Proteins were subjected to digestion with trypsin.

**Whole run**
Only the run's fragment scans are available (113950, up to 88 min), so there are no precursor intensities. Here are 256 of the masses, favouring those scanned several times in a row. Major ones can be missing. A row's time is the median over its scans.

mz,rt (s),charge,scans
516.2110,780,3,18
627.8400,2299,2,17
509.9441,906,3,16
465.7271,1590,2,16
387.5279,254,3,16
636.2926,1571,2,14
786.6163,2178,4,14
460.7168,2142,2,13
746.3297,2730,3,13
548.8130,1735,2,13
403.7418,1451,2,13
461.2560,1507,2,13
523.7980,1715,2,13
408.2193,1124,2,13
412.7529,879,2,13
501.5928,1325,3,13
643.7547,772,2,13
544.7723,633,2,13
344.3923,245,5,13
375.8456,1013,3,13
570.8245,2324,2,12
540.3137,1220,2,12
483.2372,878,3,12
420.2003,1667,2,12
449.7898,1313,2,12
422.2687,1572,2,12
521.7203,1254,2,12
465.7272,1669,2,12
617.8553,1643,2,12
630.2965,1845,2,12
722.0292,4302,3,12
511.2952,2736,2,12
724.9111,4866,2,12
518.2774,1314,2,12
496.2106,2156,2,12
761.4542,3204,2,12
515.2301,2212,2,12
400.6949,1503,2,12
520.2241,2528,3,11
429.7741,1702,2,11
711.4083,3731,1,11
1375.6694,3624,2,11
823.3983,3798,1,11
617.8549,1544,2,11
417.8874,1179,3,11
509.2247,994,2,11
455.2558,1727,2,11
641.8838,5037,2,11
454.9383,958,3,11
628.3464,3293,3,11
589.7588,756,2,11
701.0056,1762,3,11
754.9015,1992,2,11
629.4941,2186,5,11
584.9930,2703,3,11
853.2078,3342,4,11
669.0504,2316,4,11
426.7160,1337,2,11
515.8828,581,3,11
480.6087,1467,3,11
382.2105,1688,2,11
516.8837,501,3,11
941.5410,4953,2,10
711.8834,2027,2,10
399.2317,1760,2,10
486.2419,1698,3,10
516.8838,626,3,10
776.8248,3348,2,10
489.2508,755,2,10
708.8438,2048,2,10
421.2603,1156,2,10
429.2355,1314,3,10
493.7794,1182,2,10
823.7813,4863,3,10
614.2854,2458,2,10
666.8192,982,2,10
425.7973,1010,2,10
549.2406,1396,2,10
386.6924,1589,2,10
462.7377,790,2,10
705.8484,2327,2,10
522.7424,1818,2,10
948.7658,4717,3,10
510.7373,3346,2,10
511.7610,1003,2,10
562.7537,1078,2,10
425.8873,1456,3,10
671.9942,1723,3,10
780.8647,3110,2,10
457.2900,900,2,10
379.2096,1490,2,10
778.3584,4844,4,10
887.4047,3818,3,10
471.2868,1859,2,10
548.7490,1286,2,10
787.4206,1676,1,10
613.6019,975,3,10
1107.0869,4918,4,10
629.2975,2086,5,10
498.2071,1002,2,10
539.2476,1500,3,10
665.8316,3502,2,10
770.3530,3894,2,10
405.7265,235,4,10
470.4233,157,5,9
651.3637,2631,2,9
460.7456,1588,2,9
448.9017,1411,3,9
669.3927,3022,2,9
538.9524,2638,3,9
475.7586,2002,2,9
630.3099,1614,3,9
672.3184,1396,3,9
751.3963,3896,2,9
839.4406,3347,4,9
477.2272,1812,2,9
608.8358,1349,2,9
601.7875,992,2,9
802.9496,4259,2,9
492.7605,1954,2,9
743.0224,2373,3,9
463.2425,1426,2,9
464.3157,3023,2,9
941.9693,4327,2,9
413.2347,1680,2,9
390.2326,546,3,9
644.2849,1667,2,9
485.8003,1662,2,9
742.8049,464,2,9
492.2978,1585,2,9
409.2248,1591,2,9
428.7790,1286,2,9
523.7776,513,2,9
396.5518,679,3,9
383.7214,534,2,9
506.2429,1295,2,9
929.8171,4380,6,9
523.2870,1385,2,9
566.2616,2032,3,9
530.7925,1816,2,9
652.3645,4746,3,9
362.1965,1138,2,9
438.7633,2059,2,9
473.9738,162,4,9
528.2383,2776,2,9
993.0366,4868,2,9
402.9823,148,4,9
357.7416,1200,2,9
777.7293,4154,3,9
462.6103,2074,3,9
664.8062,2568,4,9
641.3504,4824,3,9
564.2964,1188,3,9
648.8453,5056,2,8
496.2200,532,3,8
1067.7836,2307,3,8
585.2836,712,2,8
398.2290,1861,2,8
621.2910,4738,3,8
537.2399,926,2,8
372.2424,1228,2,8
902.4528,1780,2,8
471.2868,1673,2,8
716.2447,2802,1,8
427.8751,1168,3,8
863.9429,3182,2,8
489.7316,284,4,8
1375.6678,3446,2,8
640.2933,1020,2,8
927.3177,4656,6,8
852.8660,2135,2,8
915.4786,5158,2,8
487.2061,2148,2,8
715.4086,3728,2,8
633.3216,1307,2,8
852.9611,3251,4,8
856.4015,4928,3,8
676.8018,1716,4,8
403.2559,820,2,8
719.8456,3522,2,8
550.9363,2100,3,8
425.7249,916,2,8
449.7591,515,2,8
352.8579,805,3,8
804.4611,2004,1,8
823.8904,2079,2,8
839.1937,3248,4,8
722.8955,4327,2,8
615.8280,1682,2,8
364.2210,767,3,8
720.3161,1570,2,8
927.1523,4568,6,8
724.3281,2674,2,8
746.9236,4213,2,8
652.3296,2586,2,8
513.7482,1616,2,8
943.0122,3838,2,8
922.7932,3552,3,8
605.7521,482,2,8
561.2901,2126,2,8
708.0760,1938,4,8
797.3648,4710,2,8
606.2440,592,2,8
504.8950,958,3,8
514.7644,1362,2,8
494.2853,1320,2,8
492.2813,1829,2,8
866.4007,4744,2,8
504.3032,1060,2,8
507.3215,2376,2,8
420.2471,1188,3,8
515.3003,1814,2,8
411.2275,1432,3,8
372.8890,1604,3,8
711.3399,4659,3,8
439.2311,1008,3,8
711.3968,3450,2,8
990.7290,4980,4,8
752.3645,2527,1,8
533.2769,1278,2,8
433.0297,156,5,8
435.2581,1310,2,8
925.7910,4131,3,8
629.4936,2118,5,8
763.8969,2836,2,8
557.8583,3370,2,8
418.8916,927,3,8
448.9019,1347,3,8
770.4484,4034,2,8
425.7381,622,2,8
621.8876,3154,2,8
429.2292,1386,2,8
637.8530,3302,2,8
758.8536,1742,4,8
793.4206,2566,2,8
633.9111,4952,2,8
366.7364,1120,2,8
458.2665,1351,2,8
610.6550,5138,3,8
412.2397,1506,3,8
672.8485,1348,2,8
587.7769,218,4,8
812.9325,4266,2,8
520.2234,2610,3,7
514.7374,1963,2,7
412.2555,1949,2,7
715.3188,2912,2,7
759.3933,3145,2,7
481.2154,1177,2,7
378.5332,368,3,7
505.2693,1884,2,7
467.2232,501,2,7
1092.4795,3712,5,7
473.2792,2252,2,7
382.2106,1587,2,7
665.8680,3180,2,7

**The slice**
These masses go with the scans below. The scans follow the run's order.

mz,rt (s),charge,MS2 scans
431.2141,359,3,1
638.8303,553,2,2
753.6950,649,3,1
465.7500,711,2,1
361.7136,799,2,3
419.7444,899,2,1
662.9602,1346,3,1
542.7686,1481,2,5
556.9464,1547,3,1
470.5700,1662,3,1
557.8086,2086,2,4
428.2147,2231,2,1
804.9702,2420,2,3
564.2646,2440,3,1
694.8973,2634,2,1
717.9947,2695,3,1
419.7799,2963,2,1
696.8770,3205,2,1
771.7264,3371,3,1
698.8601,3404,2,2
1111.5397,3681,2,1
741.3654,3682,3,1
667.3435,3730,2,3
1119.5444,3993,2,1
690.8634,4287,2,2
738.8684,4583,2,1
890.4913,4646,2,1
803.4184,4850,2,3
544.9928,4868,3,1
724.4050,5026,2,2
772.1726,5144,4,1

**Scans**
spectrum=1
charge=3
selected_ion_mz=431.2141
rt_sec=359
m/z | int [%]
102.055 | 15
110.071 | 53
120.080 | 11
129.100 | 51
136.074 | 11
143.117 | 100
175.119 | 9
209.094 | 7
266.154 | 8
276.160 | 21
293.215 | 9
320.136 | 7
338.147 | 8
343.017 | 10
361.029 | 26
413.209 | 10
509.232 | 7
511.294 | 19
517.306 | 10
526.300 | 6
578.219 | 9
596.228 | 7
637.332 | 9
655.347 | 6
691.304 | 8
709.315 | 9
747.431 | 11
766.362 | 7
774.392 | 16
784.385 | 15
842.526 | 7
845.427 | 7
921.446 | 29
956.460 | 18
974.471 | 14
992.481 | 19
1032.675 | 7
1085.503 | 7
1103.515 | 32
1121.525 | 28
Candidate sequences:
* GLEAHEEIHKE (confidence 0.99)
Ion assignments:
  102.055 imm E
  110.071 imm H
  143.117 a2
  320.136 int. EAH-H2O
  338.147 int. EAH
  526.300 y4
  637.332 y5-H2O
  655.347 y5
  784.385 y6
  921.446 y7
  974.471 y8-H2O
  992.481 y8
  1103.515 y9-H2O
  1121.525 y9

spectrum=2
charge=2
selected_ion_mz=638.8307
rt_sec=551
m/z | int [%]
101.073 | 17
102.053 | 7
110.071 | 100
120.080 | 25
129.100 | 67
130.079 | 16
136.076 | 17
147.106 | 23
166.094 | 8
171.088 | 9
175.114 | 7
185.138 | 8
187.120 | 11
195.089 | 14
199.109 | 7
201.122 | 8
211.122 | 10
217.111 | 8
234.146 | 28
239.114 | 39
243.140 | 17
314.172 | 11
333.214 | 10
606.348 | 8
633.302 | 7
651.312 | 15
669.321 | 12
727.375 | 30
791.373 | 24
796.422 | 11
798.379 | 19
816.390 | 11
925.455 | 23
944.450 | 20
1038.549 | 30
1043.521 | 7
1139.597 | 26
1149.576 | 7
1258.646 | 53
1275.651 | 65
Candidate sequences:
* HTIESTFQVSK (confidence 0.99)
Ion assignments:
  110.071 imm H
  120.080 imm F
  211.122 a2
  234.146 y2
  239.114 b2
  333.214 y3
  651.312 b6-H2O
  669.321 b6
  796.422 y7
  798.379 b7-H2O
  816.390 b7
  944.450 b8
  1038.549 y9
  1043.521 b9
  1139.597 y10

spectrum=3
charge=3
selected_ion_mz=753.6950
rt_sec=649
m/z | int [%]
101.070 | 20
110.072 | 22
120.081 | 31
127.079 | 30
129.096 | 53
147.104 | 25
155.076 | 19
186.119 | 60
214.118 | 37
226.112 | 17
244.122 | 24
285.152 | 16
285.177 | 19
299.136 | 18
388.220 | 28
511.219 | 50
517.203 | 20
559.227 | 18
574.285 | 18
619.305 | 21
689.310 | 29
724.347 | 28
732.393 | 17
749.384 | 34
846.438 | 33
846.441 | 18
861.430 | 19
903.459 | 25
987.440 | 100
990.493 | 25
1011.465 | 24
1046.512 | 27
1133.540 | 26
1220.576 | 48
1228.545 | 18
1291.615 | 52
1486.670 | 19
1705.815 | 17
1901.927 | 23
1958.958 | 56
Candidate sequences:
* GDQGPVGRSGETGASGPP[Oxidation]GFVGEK (confidence 0.30)
Ion assignments:
  101.070 imm Q
  120.081 imm F
  619.305 y6-NH3
  749.384 y7
  846.438 y8
  903.459 y9
  990.493 y10
  1705.815 y18
  1901.927 y20
  1958.958 y21

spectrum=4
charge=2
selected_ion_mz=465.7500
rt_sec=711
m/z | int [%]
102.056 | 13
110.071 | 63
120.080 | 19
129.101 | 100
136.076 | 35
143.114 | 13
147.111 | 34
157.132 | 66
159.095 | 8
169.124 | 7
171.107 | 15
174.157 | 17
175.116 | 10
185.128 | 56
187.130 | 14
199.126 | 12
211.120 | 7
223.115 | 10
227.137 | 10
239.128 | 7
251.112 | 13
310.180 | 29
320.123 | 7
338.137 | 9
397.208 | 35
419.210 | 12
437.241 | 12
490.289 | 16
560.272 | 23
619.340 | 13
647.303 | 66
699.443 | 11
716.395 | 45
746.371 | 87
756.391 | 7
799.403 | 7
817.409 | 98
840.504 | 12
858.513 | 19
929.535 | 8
Candidate sequences:
* IAVSYSYK (confidence 0.99)
Ion assignments:
  129.101 y1-H2O
  136.076 imm Y
  147.111 y1
  157.132 a2
  185.128 b2
  310.180 y2
  320.123 int. SYS-H2O
  338.137 int. SYS
  397.208 y3
  560.272 y4
  647.303 y5
  746.371 y6
  799.403 y7-H2O
  817.409 y7

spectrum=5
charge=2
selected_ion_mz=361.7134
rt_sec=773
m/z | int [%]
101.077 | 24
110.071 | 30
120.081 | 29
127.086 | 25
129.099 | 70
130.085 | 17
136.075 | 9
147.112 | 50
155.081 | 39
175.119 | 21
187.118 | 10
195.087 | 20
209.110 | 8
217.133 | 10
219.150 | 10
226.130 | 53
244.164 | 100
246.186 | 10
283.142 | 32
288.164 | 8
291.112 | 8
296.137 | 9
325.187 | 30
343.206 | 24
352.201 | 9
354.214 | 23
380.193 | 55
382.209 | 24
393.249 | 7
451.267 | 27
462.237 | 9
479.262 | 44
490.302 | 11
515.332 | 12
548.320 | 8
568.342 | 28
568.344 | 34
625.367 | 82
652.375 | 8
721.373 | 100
Candidate sequences:
* PGPQVPK (confidence 0.95)
Ion assignments:
  127.086 a2
  130.085 y1-NH3
  147.112 y1
  155.081 b2
  244.164 y2
  283.142 int. GPQ
  325.187 int. PQV
  380.193 b4
  382.209 int. GPQV
  451.267 a5
  462.237 b5-NH3
  479.262 b5
  568.344 y5
  625.367 y6

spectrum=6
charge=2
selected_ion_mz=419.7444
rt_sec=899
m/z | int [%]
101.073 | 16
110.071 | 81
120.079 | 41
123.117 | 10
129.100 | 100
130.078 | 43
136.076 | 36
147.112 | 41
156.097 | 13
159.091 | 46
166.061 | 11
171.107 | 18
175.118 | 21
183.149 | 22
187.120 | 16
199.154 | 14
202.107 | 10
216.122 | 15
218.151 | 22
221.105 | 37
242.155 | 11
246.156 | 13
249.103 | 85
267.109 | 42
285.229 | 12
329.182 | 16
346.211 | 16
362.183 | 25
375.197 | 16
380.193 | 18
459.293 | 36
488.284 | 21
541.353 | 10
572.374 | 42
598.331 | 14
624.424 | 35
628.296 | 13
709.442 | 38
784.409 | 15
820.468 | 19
Candidate sequences:
* HEIPKSK (confidence 0.40)
Ion assignments:
  110.071 imm H
  147.112 y1
  267.109 b2
  362.183 b3-H2O
  380.193 b3
  459.293 y4
  572.374 y5

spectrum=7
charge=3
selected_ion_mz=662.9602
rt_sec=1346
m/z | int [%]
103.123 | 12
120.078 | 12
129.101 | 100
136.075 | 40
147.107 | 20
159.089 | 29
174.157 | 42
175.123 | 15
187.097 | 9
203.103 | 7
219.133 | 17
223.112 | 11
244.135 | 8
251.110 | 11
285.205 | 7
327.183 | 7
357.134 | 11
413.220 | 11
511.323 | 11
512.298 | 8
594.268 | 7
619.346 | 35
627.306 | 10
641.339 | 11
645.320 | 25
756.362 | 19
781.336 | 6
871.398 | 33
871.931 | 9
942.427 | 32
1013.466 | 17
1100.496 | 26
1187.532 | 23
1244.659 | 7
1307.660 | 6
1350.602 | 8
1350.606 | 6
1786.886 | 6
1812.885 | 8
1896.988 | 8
Candidate sequences:
* QAWSYYSSAADDEVTHR as its M+1 isotope (confidence 0.99)
Ion assignments:
  136.075 imm Y
  159.089 imm W
  413.220 y3
  512.298 y4
  594.268 y11++
  641.339 y5
  756.362 y6
  781.336 b6-H2O
  871.398 y7
  942.427 y8
  1013.466 y9
  1100.496 y10
  1187.532 y11
  1350.602 y12

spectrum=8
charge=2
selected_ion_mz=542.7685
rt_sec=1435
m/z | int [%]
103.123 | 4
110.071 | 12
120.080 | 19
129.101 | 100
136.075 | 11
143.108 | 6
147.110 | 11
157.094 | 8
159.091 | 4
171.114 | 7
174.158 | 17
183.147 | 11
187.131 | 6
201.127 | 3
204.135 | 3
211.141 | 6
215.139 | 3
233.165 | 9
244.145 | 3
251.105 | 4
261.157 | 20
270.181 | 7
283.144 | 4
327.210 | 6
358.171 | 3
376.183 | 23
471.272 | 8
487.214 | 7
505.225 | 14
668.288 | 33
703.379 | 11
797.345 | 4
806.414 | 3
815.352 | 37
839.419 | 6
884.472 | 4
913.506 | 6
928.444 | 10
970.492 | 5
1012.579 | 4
Candidate sequences:
* GVIFYEN[Deamidated]GGK (confidence 0.99)
Ion assignments:
  120.080 imm F
  129.101 a2
  136.075 imm Y
  147.110 y1
  157.094 b2
  204.135 y2
  261.157 y3
  270.181 b3
  358.171 y4-H2O
  376.183 y4
  487.214 y5-H2O
  505.225 y5
  668.288 y6
  797.345 y7-H2O
  815.352 y7
  928.444 y8

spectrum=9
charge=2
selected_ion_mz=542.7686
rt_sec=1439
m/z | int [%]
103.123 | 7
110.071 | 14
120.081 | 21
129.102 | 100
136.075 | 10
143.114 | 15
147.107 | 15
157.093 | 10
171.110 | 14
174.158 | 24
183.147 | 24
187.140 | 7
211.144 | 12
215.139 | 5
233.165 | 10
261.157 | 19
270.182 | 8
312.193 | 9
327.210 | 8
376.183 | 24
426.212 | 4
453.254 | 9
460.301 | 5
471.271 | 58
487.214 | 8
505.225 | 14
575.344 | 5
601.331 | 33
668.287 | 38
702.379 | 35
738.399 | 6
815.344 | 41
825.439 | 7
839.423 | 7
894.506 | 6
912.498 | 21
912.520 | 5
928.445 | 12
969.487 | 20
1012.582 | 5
The same precursor as scan 8 and at about the same time. Recurring here: scan 8's b3, y3, y4, y5, y6 and y8.
Candidate sequences:
* GVIFYEN[Deamidated]GGK (confidence 0.99)
Ion assignments:
  120.081 imm F
  129.102 a2
  136.075 imm Y
  261.157 y3
  270.182 b3
  376.183 y4
  487.214 y5-H2O
  505.225 y5
  668.287 y6
  928.445 y8

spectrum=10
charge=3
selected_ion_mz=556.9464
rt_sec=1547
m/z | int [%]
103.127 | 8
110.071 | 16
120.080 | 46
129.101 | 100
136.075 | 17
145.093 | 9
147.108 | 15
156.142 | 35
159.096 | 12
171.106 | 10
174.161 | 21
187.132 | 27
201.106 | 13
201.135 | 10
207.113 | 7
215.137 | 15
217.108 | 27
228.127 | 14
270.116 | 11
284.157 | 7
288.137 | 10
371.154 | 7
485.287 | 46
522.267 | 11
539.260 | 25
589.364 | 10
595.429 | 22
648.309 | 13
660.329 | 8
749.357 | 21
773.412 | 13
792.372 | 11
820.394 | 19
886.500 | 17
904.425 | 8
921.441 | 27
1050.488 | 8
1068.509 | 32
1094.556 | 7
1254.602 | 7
Candidate sequences:
* ITAESVFTATSYNHK (confidence 0.99)
Ion assignments:
  110.071 imm H
  120.080 imm F
  129.101 y1-H2O
  136.075 imm Y
  215.137 b2
  648.309 y5
  749.357 y6
  820.394 y7
  921.441 y8
  1068.509 y9
  1254.602 y11

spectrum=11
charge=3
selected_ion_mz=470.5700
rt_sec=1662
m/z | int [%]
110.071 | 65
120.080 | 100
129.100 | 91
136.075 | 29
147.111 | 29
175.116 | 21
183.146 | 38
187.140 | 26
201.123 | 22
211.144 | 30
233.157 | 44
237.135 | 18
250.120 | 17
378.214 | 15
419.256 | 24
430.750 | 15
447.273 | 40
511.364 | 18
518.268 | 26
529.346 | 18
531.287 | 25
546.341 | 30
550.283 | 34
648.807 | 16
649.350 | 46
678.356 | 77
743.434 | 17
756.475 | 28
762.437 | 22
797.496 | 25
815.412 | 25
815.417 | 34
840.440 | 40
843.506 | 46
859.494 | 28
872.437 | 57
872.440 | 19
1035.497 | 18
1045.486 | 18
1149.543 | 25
Candidate sequences:
* LFNYGHFEVQR (confidence 0.99)
Ion assignments:
  110.071 imm H
  120.080 imm F
  136.075 imm Y
  175.116 y1
  531.287 y4
  648.807 y10++
  678.356 y5
  815.417 y6
  872.437 y7
  1035.497 y8
  1149.543 y9

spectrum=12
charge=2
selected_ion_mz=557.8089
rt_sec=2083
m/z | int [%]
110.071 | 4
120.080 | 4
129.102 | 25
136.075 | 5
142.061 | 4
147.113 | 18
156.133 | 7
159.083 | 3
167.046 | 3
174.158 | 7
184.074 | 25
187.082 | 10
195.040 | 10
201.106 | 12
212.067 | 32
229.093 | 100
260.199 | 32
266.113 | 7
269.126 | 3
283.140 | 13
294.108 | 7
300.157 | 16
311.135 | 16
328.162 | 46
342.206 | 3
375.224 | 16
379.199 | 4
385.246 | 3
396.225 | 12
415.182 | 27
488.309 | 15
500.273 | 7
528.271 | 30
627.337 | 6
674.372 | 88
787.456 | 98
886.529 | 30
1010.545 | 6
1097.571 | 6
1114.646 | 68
Candidate sequences:
* NNVIGEIDIK (confidence 0.99)
Ion assignments:
  129.102 y1-H2O
  147.113 y1
  212.067 b2-NH3
  229.093 b2
  260.199 y2
  300.157 int. IGE
  311.135 b3-NH3
  328.162 b3
  375.224 y3
  415.182 int. GEID
  488.309 y4
  674.372 y6
  787.456 y7
  886.529 y8

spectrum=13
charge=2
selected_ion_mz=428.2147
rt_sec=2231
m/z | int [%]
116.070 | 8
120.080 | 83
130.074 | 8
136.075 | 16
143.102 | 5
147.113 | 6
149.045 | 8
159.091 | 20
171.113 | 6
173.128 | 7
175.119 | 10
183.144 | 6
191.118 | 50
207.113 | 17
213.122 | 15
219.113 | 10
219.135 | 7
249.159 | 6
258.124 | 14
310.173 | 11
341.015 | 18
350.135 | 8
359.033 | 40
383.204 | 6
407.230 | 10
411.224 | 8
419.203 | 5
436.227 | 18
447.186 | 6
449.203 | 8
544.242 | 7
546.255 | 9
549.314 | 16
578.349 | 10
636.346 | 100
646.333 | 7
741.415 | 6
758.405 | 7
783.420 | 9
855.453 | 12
Candidate sequences:
* SFDVPPPP (confidence 0.80)
Ion assignments:
  116.070 y1
  120.080 imm F
  207.113 a2
  213.122 y2
  310.173 y3
  350.135 b3
  407.230 y4
  449.203 b4
  546.255 b5

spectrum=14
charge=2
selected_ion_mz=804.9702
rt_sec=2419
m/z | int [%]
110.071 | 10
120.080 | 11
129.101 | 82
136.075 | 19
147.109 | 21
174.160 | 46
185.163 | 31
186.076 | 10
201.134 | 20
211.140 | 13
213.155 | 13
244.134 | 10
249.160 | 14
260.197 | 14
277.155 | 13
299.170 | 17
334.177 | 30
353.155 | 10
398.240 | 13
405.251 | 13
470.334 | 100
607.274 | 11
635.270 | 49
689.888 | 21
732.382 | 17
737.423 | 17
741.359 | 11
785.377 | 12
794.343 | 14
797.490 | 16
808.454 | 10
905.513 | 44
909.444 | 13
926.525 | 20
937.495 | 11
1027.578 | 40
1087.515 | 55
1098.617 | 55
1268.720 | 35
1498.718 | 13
Candidate sequences:
* LVQGLATENNVPLIK (confidence 0.99)
Ion assignments:
  129.101 y1-H2O
  185.163 a2
  260.197 y2
  299.170 int. QGL
  398.240 b4
  470.334 y4
  689.888 y13-H2O++
  797.490 y7
  926.525 y8
  1027.578 y9
  1098.617 y10
  1268.720 y12

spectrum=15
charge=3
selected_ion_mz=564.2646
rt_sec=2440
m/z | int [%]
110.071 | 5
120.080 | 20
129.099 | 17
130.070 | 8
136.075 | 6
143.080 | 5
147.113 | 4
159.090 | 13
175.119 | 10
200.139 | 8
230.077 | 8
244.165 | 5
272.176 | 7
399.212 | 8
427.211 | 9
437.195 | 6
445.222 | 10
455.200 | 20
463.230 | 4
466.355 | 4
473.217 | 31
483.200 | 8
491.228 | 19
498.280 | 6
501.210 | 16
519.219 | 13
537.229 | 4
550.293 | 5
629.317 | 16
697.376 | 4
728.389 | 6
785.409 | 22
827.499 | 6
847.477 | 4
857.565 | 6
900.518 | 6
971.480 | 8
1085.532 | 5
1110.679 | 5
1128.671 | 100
Candidate sequences:
* NDSFAANWGVMVSHR (confidence 0.99)
Ion assignments:
  110.071 imm H
  120.080 imm F
  159.090 imm W
  175.119 y1
  230.077 b2
  399.212 y3
  498.280 y4
  629.317 y5
  728.389 y6
  785.409 y7
  971.480 y8
  1085.532 y9

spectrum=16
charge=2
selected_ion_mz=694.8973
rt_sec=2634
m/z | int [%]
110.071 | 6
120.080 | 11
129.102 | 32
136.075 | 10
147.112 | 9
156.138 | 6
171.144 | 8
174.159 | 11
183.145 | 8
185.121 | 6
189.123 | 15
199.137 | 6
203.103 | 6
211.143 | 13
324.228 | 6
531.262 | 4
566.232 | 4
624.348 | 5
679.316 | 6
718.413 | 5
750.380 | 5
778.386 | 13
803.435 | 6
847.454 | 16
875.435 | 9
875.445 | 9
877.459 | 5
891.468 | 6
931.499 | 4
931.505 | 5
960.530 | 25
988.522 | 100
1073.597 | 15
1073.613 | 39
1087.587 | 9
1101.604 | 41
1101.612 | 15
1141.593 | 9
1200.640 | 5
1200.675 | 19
Candidate sequences:
* LPLVGGHEGAGIVVA (confidence 0.99)
Ion assignments:
  110.071 imm H
  189.123 y2
  211.143 b2
  324.228 b3
  803.435 b8
  891.468 y10-H2O
  931.499 b10
  960.530 a11
  988.522 b11
  1073.613 a12
  1101.604 b12
  1200.675 b13

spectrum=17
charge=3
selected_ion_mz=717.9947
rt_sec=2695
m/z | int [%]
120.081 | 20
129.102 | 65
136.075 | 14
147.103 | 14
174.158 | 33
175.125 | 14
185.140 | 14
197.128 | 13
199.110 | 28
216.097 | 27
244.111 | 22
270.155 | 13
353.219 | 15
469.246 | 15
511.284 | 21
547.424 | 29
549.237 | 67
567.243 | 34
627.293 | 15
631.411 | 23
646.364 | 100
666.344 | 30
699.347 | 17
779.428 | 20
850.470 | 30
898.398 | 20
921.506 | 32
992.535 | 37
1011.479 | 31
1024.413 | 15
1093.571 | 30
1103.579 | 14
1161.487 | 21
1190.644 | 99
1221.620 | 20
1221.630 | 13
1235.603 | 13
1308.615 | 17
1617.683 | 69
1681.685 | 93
Candidate sequences:
* GVITVPEFM[Oxidation]HDEDDFEVR as its M+1 isotope (confidence 0.45)
* GVITVP[Oxidation]EFMHDEDDFEVR as its M+1 isotope (confidence 0.10)
Ion assignments (best match):
  120.081 imm F
  129.102 a2
  353.219 b4-H2O
  1024.413 y8
  1161.487 y9
  1617.683 y13-CH4SO
  1681.685 y13

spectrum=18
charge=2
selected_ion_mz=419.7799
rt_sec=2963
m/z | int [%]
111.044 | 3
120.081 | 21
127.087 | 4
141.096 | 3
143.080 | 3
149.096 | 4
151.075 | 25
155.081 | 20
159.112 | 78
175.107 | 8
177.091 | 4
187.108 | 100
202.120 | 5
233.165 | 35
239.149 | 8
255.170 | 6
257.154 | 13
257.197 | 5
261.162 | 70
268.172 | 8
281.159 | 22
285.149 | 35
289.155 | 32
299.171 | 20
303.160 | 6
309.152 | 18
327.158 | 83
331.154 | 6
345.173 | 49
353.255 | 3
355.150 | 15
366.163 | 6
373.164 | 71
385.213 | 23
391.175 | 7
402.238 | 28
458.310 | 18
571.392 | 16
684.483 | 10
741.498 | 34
Candidate sequences:
* PGLILVAR (confidence 0.35)
* PGLIIVAR (confidence 0.35)
Ion assignments (best match):
  127.087 a2
  155.081 b2
  458.310 y4
  571.392 y5
  684.483 y6
  741.498 y7

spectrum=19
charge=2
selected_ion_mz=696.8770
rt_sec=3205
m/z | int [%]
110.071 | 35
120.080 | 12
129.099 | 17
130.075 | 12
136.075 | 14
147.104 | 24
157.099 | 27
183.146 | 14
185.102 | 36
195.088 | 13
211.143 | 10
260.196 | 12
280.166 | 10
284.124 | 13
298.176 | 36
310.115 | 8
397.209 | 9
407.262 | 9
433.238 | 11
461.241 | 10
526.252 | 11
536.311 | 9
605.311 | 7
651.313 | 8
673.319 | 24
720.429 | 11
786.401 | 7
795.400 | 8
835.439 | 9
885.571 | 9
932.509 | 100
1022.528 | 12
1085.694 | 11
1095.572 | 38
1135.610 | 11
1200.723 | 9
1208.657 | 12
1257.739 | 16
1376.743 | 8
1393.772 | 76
Candidate sequences:
* SPIYPDAIEFIK (confidence 0.99)
Ion assignments:
  120.080 imm F
  136.075 imm Y
  157.099 a2
  211.143 int. PI
  260.196 y2
  280.166 b3-H2O
  284.124 int. PDA
  298.176 b3
  397.209 int. PDAI
  407.262 y3
  461.241 b4
  526.252 int. PDAIE
  536.311 y4
  673.319 b6
  720.429 y6
  932.509 y8
  1095.572 y9
  1208.657 y10

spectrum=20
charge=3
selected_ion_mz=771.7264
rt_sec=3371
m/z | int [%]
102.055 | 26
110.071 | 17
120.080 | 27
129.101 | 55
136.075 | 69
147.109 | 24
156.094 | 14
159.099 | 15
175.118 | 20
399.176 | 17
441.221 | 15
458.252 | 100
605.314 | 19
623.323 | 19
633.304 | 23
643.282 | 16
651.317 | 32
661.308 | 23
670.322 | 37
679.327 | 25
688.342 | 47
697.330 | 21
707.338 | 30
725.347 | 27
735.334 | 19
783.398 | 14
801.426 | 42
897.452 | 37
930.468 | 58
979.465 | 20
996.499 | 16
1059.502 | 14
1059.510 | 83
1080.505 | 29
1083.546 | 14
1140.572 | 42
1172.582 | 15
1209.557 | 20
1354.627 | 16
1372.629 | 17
Candidate sequences:
* DGRPVYIEELGSVNLTQMYK as its M+1 isotope (confidence 0.99)
Ion assignments:
  102.055 imm E
  129.101 y1-H2O
  136.075 imm Y
  441.221 y3
  670.322 y5
  688.342 b6
  783.398 y6
  801.426 b7
  897.452 y7
  930.468 b8
  1059.510 b9
  1083.546 y9
  1140.572 y10
  1172.582 b10

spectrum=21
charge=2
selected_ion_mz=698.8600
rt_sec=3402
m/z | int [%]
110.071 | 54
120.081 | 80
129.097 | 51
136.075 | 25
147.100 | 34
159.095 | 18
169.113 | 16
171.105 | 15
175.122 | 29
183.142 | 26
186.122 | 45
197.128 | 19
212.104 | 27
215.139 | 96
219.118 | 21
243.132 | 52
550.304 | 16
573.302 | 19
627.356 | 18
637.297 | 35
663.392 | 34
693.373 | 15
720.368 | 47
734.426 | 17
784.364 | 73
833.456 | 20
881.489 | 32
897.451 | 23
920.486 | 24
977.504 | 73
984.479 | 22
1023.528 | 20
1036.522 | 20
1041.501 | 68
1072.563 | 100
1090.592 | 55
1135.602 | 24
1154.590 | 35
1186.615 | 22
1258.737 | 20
Candidate sequences:
* EILGSIFSM[Oxidation]VER (confidence 0.99)
Ion assignments:
  120.081 imm F
  175.122 y1
  215.139 a2
  243.132 b2
  573.302 y5-CH4SO
  637.297 y5
  720.368 y6-CH4SO
  784.364 y6
  833.456 y7-CH4SO
  897.451 y7
  920.486 y8-CH4SO
  977.504 y9-CH4SO
  984.479 y8
  1041.501 y9
  1090.592 y10-CH4SO
  1154.590 y10

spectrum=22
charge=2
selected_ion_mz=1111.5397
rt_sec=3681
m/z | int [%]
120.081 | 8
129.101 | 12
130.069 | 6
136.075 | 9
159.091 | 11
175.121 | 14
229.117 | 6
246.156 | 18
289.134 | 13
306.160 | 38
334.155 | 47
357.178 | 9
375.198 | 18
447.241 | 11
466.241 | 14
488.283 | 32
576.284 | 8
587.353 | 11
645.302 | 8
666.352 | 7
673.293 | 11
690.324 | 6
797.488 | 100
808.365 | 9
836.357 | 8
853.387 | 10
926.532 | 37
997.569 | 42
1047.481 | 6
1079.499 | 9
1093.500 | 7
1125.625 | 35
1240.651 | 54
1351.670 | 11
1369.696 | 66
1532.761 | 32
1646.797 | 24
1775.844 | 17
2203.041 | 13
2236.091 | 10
Candidate sequences:
* WFIENYEDQAEPLVIEAR (confidence 0.99)
Ion assignments:
  120.081 imm F
  136.075 imm Y
  159.091 imm W
  175.121 y1
  246.156 y2
  306.160 a2
  334.155 b2
  357.178 int. IEN
  375.198 y3
  447.241 b3
  488.283 y4
  576.284 b4
  587.353 y5
  673.293 b5-NH3
  690.324 b5
  797.488 y7
  836.357 b6-NH3
  853.387 b6
  926.532 y8
  997.569 y9
  1125.625 y10
  1240.651 y11
  1369.696 y12
  1532.761 y13
  1646.797 y14
  1775.844 y15

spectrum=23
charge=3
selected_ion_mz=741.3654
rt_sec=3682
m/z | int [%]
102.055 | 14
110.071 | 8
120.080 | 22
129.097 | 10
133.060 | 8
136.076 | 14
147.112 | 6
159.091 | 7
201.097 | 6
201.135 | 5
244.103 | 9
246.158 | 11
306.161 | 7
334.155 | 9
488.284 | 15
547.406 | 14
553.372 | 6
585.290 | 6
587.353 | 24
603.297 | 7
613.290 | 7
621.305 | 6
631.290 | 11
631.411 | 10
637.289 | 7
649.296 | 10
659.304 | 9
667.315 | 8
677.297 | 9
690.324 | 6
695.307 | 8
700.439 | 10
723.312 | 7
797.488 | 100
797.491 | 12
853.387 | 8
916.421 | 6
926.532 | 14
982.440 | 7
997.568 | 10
Same neutral mass as scan 22, at another charge and at about the same time. Shared peaks include that scan's b5, b6, y2, y4, y5, y7, y8 and y9.
Candidate sequences:
* WFIENYEDQAEPLVIEAR (confidence 0.99)
Ion assignments:
  102.055 imm E
  120.080 imm F
  136.076 imm Y
  159.091 imm W
  246.158 y2
  306.161 a2
  334.155 b2
  488.284 y4
  587.353 y5
  690.324 b5
  700.439 y6
  797.488 y7
  853.387 b6
  926.532 y8
  982.440 b7
  997.568 y9

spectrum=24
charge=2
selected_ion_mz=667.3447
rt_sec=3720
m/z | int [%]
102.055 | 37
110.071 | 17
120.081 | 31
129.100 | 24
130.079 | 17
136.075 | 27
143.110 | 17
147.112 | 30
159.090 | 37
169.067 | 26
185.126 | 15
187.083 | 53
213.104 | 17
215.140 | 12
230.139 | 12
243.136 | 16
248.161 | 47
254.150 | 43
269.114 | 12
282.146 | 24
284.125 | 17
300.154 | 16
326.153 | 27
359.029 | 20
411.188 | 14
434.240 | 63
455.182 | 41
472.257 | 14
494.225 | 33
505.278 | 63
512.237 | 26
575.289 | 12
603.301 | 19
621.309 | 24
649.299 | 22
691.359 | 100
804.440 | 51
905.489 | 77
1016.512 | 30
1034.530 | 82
Candidate sequences:
* EGIETLWAWTK (confidence 0.99)
Ion assignments:
  102.055 a1
  147.112 y1
  159.090 imm W
  215.140 int. TL
  243.136 int. IE
  248.161 y2
  282.146 b3-H2O
  300.154 b3
  411.188 b4-H2O
  434.240 y3
  472.257 int. TLWA
  505.278 y4
  512.237 b5-H2O
  691.359 y5
  804.440 y6
  905.489 y7
  1016.512 y8-H2O
  1034.530 y8

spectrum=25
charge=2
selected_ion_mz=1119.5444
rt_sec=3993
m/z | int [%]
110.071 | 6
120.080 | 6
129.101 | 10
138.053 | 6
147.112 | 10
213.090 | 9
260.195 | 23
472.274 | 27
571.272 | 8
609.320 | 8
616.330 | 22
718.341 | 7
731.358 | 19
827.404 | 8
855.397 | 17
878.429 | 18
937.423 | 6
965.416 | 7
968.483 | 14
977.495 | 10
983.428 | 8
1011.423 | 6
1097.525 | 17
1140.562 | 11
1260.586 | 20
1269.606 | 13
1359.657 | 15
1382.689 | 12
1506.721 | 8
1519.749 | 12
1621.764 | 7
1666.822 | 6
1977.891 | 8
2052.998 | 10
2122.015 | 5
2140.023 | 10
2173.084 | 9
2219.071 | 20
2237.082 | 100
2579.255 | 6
Candidate sequences:
* ILNHM[Oxidation]IETGAEYIMELTDK as its M+1 isotope (confidence 0.50)
* ILNHMIETGAEYIM[Oxidation]ELTDK as its M+1 isotope (confidence 0.05)
Ion assignments (best match):
  110.071 imm H
  129.101 y1-H2O
  147.112 y1
  571.272 y9++
  718.341 y6-H2O
  968.483 b8
  1269.606 y11
  2237.082 parent

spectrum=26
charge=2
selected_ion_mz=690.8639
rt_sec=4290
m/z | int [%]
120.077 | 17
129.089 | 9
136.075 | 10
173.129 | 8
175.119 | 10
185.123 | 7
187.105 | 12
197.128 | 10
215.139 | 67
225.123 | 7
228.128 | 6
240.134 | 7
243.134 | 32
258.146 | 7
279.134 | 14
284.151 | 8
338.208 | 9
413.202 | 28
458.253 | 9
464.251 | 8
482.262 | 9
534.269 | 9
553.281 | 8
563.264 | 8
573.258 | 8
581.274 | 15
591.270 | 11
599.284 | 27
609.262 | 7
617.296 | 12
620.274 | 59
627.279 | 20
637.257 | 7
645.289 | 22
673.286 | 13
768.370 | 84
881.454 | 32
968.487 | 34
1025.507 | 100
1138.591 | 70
Relative to scan 21, the neutral mass is about 15.99 Da lighter. The peaks in common include scan 21's b2 and y1. Moved by the same mass: that scan's y6 to 768.370, y7 to 881.454, y8 to 968.487, y9 to 1025.507, y10 to 1138.591.
Candidate sequences:
* EILGSIFSMVER (confidence 0.99)
Ion assignments:
  175.119 y1
  215.139 a2
  225.123 b2-H2O
  240.134 int. LGS-H2O
  243.134 b2
  258.146 int. LGS
  338.208 b3-H2O
  482.262 b5-H2O
  534.269 y4
  768.370 y6
  881.454 y7
  968.487 y8
  1025.507 y9
  1138.591 y10

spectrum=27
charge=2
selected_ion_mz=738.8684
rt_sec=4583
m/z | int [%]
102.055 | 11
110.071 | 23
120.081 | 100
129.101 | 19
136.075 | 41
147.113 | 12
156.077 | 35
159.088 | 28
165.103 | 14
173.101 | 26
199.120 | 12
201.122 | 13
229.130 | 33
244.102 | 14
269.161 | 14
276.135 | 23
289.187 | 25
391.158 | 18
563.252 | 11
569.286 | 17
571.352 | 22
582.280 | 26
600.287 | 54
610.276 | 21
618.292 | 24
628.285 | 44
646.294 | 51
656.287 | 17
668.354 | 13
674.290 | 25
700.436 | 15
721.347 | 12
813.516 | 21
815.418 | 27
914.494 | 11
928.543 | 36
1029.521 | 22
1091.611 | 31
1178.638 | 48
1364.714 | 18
Candidate sequences:
* TAFQDVFVNWLH (confidence 0.99)
Ion assignments:
  110.071 imm H
  120.081 imm F
  156.077 y1
  269.161 y2
  563.252 b5
  569.286 y4
  668.354 y5
  815.418 y6
  914.494 y7
  1029.521 y8

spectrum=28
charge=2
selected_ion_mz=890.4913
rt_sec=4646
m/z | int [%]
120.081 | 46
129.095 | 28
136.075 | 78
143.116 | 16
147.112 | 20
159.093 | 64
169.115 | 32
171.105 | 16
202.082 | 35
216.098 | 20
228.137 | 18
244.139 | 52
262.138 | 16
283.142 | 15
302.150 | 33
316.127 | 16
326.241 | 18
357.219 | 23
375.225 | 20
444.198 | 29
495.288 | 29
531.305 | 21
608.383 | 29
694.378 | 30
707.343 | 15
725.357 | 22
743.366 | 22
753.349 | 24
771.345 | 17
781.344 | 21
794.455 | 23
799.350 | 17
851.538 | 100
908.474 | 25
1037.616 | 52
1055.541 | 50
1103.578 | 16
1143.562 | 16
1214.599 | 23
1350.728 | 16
Candidate sequences:
* SVWEQLWPGQLVLPK (confidence 0.35)
Ion assignments:
  147.112 y1
  159.093 imm W
  283.142 int. PGQ
  725.357 b6-H2O
  743.366 b6
  851.538 y8
  1037.616 y9

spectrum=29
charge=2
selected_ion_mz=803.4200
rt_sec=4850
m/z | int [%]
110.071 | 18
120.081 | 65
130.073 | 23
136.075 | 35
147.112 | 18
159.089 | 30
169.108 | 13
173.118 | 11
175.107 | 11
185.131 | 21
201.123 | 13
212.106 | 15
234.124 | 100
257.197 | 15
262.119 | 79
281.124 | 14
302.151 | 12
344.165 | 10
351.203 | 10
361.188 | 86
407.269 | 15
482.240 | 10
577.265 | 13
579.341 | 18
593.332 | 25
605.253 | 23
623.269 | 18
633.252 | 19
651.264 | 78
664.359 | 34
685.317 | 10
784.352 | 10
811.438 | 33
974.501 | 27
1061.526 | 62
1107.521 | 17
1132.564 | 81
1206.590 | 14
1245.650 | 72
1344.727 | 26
Candidate sequences:
* NFVLASYFAGEFLK (confidence 0.99)
Ion assignments:
  120.081 imm F
  136.075 imm Y
  147.112 y1
  234.124 a2
  262.119 b2
  344.165 b3-NH3
  361.188 b3
  407.269 y3
  593.332 y5
  664.359 y6
  811.438 y7
  974.501 y8
  1061.526 y9
  1132.564 y10
  1245.650 y11
  1344.727 y12

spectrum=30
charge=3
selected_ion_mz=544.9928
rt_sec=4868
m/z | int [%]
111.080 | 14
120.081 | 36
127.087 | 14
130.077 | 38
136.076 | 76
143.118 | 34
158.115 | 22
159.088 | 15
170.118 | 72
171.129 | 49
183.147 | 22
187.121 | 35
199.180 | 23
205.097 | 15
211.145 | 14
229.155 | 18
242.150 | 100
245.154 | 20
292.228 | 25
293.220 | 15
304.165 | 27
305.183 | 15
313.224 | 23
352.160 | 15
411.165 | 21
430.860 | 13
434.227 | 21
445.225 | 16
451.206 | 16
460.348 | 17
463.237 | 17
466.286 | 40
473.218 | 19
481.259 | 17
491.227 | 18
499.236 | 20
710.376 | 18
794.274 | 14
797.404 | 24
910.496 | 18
Candidate sequences:
* LLTAPLLLSLYEASK as its M+1 isotope (confidence 0.75)
Ion assignments:
  136.076 imm Y
  199.180 a2
  305.183 y3
  434.227 y4
  710.376 y6
  797.404 y7
  910.496 y8

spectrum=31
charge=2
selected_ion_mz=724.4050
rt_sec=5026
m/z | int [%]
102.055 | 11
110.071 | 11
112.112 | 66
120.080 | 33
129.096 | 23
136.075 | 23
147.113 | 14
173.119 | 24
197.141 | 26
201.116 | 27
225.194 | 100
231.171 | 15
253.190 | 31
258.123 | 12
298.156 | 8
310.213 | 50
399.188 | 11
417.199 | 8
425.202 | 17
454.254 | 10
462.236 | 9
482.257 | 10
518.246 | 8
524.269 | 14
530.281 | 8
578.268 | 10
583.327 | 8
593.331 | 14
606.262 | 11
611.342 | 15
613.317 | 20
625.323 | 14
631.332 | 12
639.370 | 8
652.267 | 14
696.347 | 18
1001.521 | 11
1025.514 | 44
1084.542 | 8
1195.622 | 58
Candidate sequences:
* [Delta:H(2)C(2)]-ILGLSELATVYDK (confidence 0.85)
Ion assignments:
  102.055 imm E
  112.112 a1
  136.075 imm Y
  147.113 y1
  225.194 a2
  253.190 b2
  310.213 b3
  425.202 y3
  524.269 y4
  625.323 y5
  639.370 b6
  696.347 y6
  1025.514 y9
  1195.622 y11

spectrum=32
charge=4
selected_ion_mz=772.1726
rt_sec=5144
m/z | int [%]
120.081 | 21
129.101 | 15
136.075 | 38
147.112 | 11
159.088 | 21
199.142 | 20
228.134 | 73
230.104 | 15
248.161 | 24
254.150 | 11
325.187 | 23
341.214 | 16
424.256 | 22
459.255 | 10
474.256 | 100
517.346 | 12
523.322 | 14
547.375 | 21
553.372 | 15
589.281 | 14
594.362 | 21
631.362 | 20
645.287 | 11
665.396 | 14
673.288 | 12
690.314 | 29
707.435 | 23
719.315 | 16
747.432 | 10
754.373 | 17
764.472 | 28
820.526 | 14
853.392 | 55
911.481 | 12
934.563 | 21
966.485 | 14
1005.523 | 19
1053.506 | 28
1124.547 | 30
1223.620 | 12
Candidate sequences:
* LNIPINVVALINDTTGTLVASLYTDPETK (confidence 0.99)
Ion assignments:
  129.101 y1-H2O
  136.075 imm Y
  147.112 y1
  199.142 int. VV
  228.134 b2
  248.161 y2
  325.187 int. NIP
  341.214 b3
  424.256 int. PINV
  474.256 y4
  523.322 int. PINVV
  589.281 y5
  594.362 int. PINVVA
  665.396 b6
  747.432 b7-NH3
  764.472 b7
  853.392 y7
  934.563 b9
  966.485 y8
  1053.506 y9
  1124.547 y10
  1223.620 y11

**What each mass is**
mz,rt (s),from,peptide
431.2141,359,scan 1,GLEAHEEIHKE
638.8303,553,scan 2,HTIESTFQVSK
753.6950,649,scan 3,GDQGPVGRSGETGASGPP[Oxidation]GFVGEK (only a guess)
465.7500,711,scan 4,IAVSYSYK
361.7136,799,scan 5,PGPQVPK
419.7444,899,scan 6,HEIPKSK (only a guess)
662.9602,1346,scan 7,QAWSYYSSAADDEVTHR as its M+1 isotope
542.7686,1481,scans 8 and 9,GVIFYEN[Deamidated]GGK
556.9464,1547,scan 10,ITAESVFTATSYNHK
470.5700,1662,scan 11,LFNYGHFEVQR
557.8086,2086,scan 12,NNVIGEIDIK
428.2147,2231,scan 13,SFDVPPPP (uncertain)
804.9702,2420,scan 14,LVQGLATENNVPLIK
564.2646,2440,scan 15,NDSFAANWGVMVSHR
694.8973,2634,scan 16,LPLVGGHEGAGIVVA
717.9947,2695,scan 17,GVITVPEFM[Oxidation]HDEDDFEVR as its M+1 isotope (only a guess)
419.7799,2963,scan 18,PGLILVAR (only a guess)
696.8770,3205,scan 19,SPIYPDAIEFIK
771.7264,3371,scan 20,DGRPVYIEELGSVNLTQMYK as its M+1 isotope
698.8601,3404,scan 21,EILGSIFSM[Oxidation]VER
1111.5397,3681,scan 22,WFIENYEDQAEPLVIEAR
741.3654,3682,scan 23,WFIENYEDQAEPLVIEAR
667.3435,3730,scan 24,EGIETLWAWTK
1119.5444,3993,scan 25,ILNHM[Oxidation]IETGAEYIMELTDK as its M+1 isotope (uncertain)
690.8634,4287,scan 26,EILGSIFSMVER
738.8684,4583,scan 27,TAFQDVFVNWLH
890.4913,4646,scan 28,SVWEQLWPGQLVLPK (only a guess)
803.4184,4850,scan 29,NFVLASYFAGEFLK
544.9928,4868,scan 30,LLTAPLLLSLYEASK as its M+1 isotope (uncertain)
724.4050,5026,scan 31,[Delta:H(2)C(2)]-ILGLSELATVYDK
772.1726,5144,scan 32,LNIPINVVALINDTTGTLVASLYTDPETK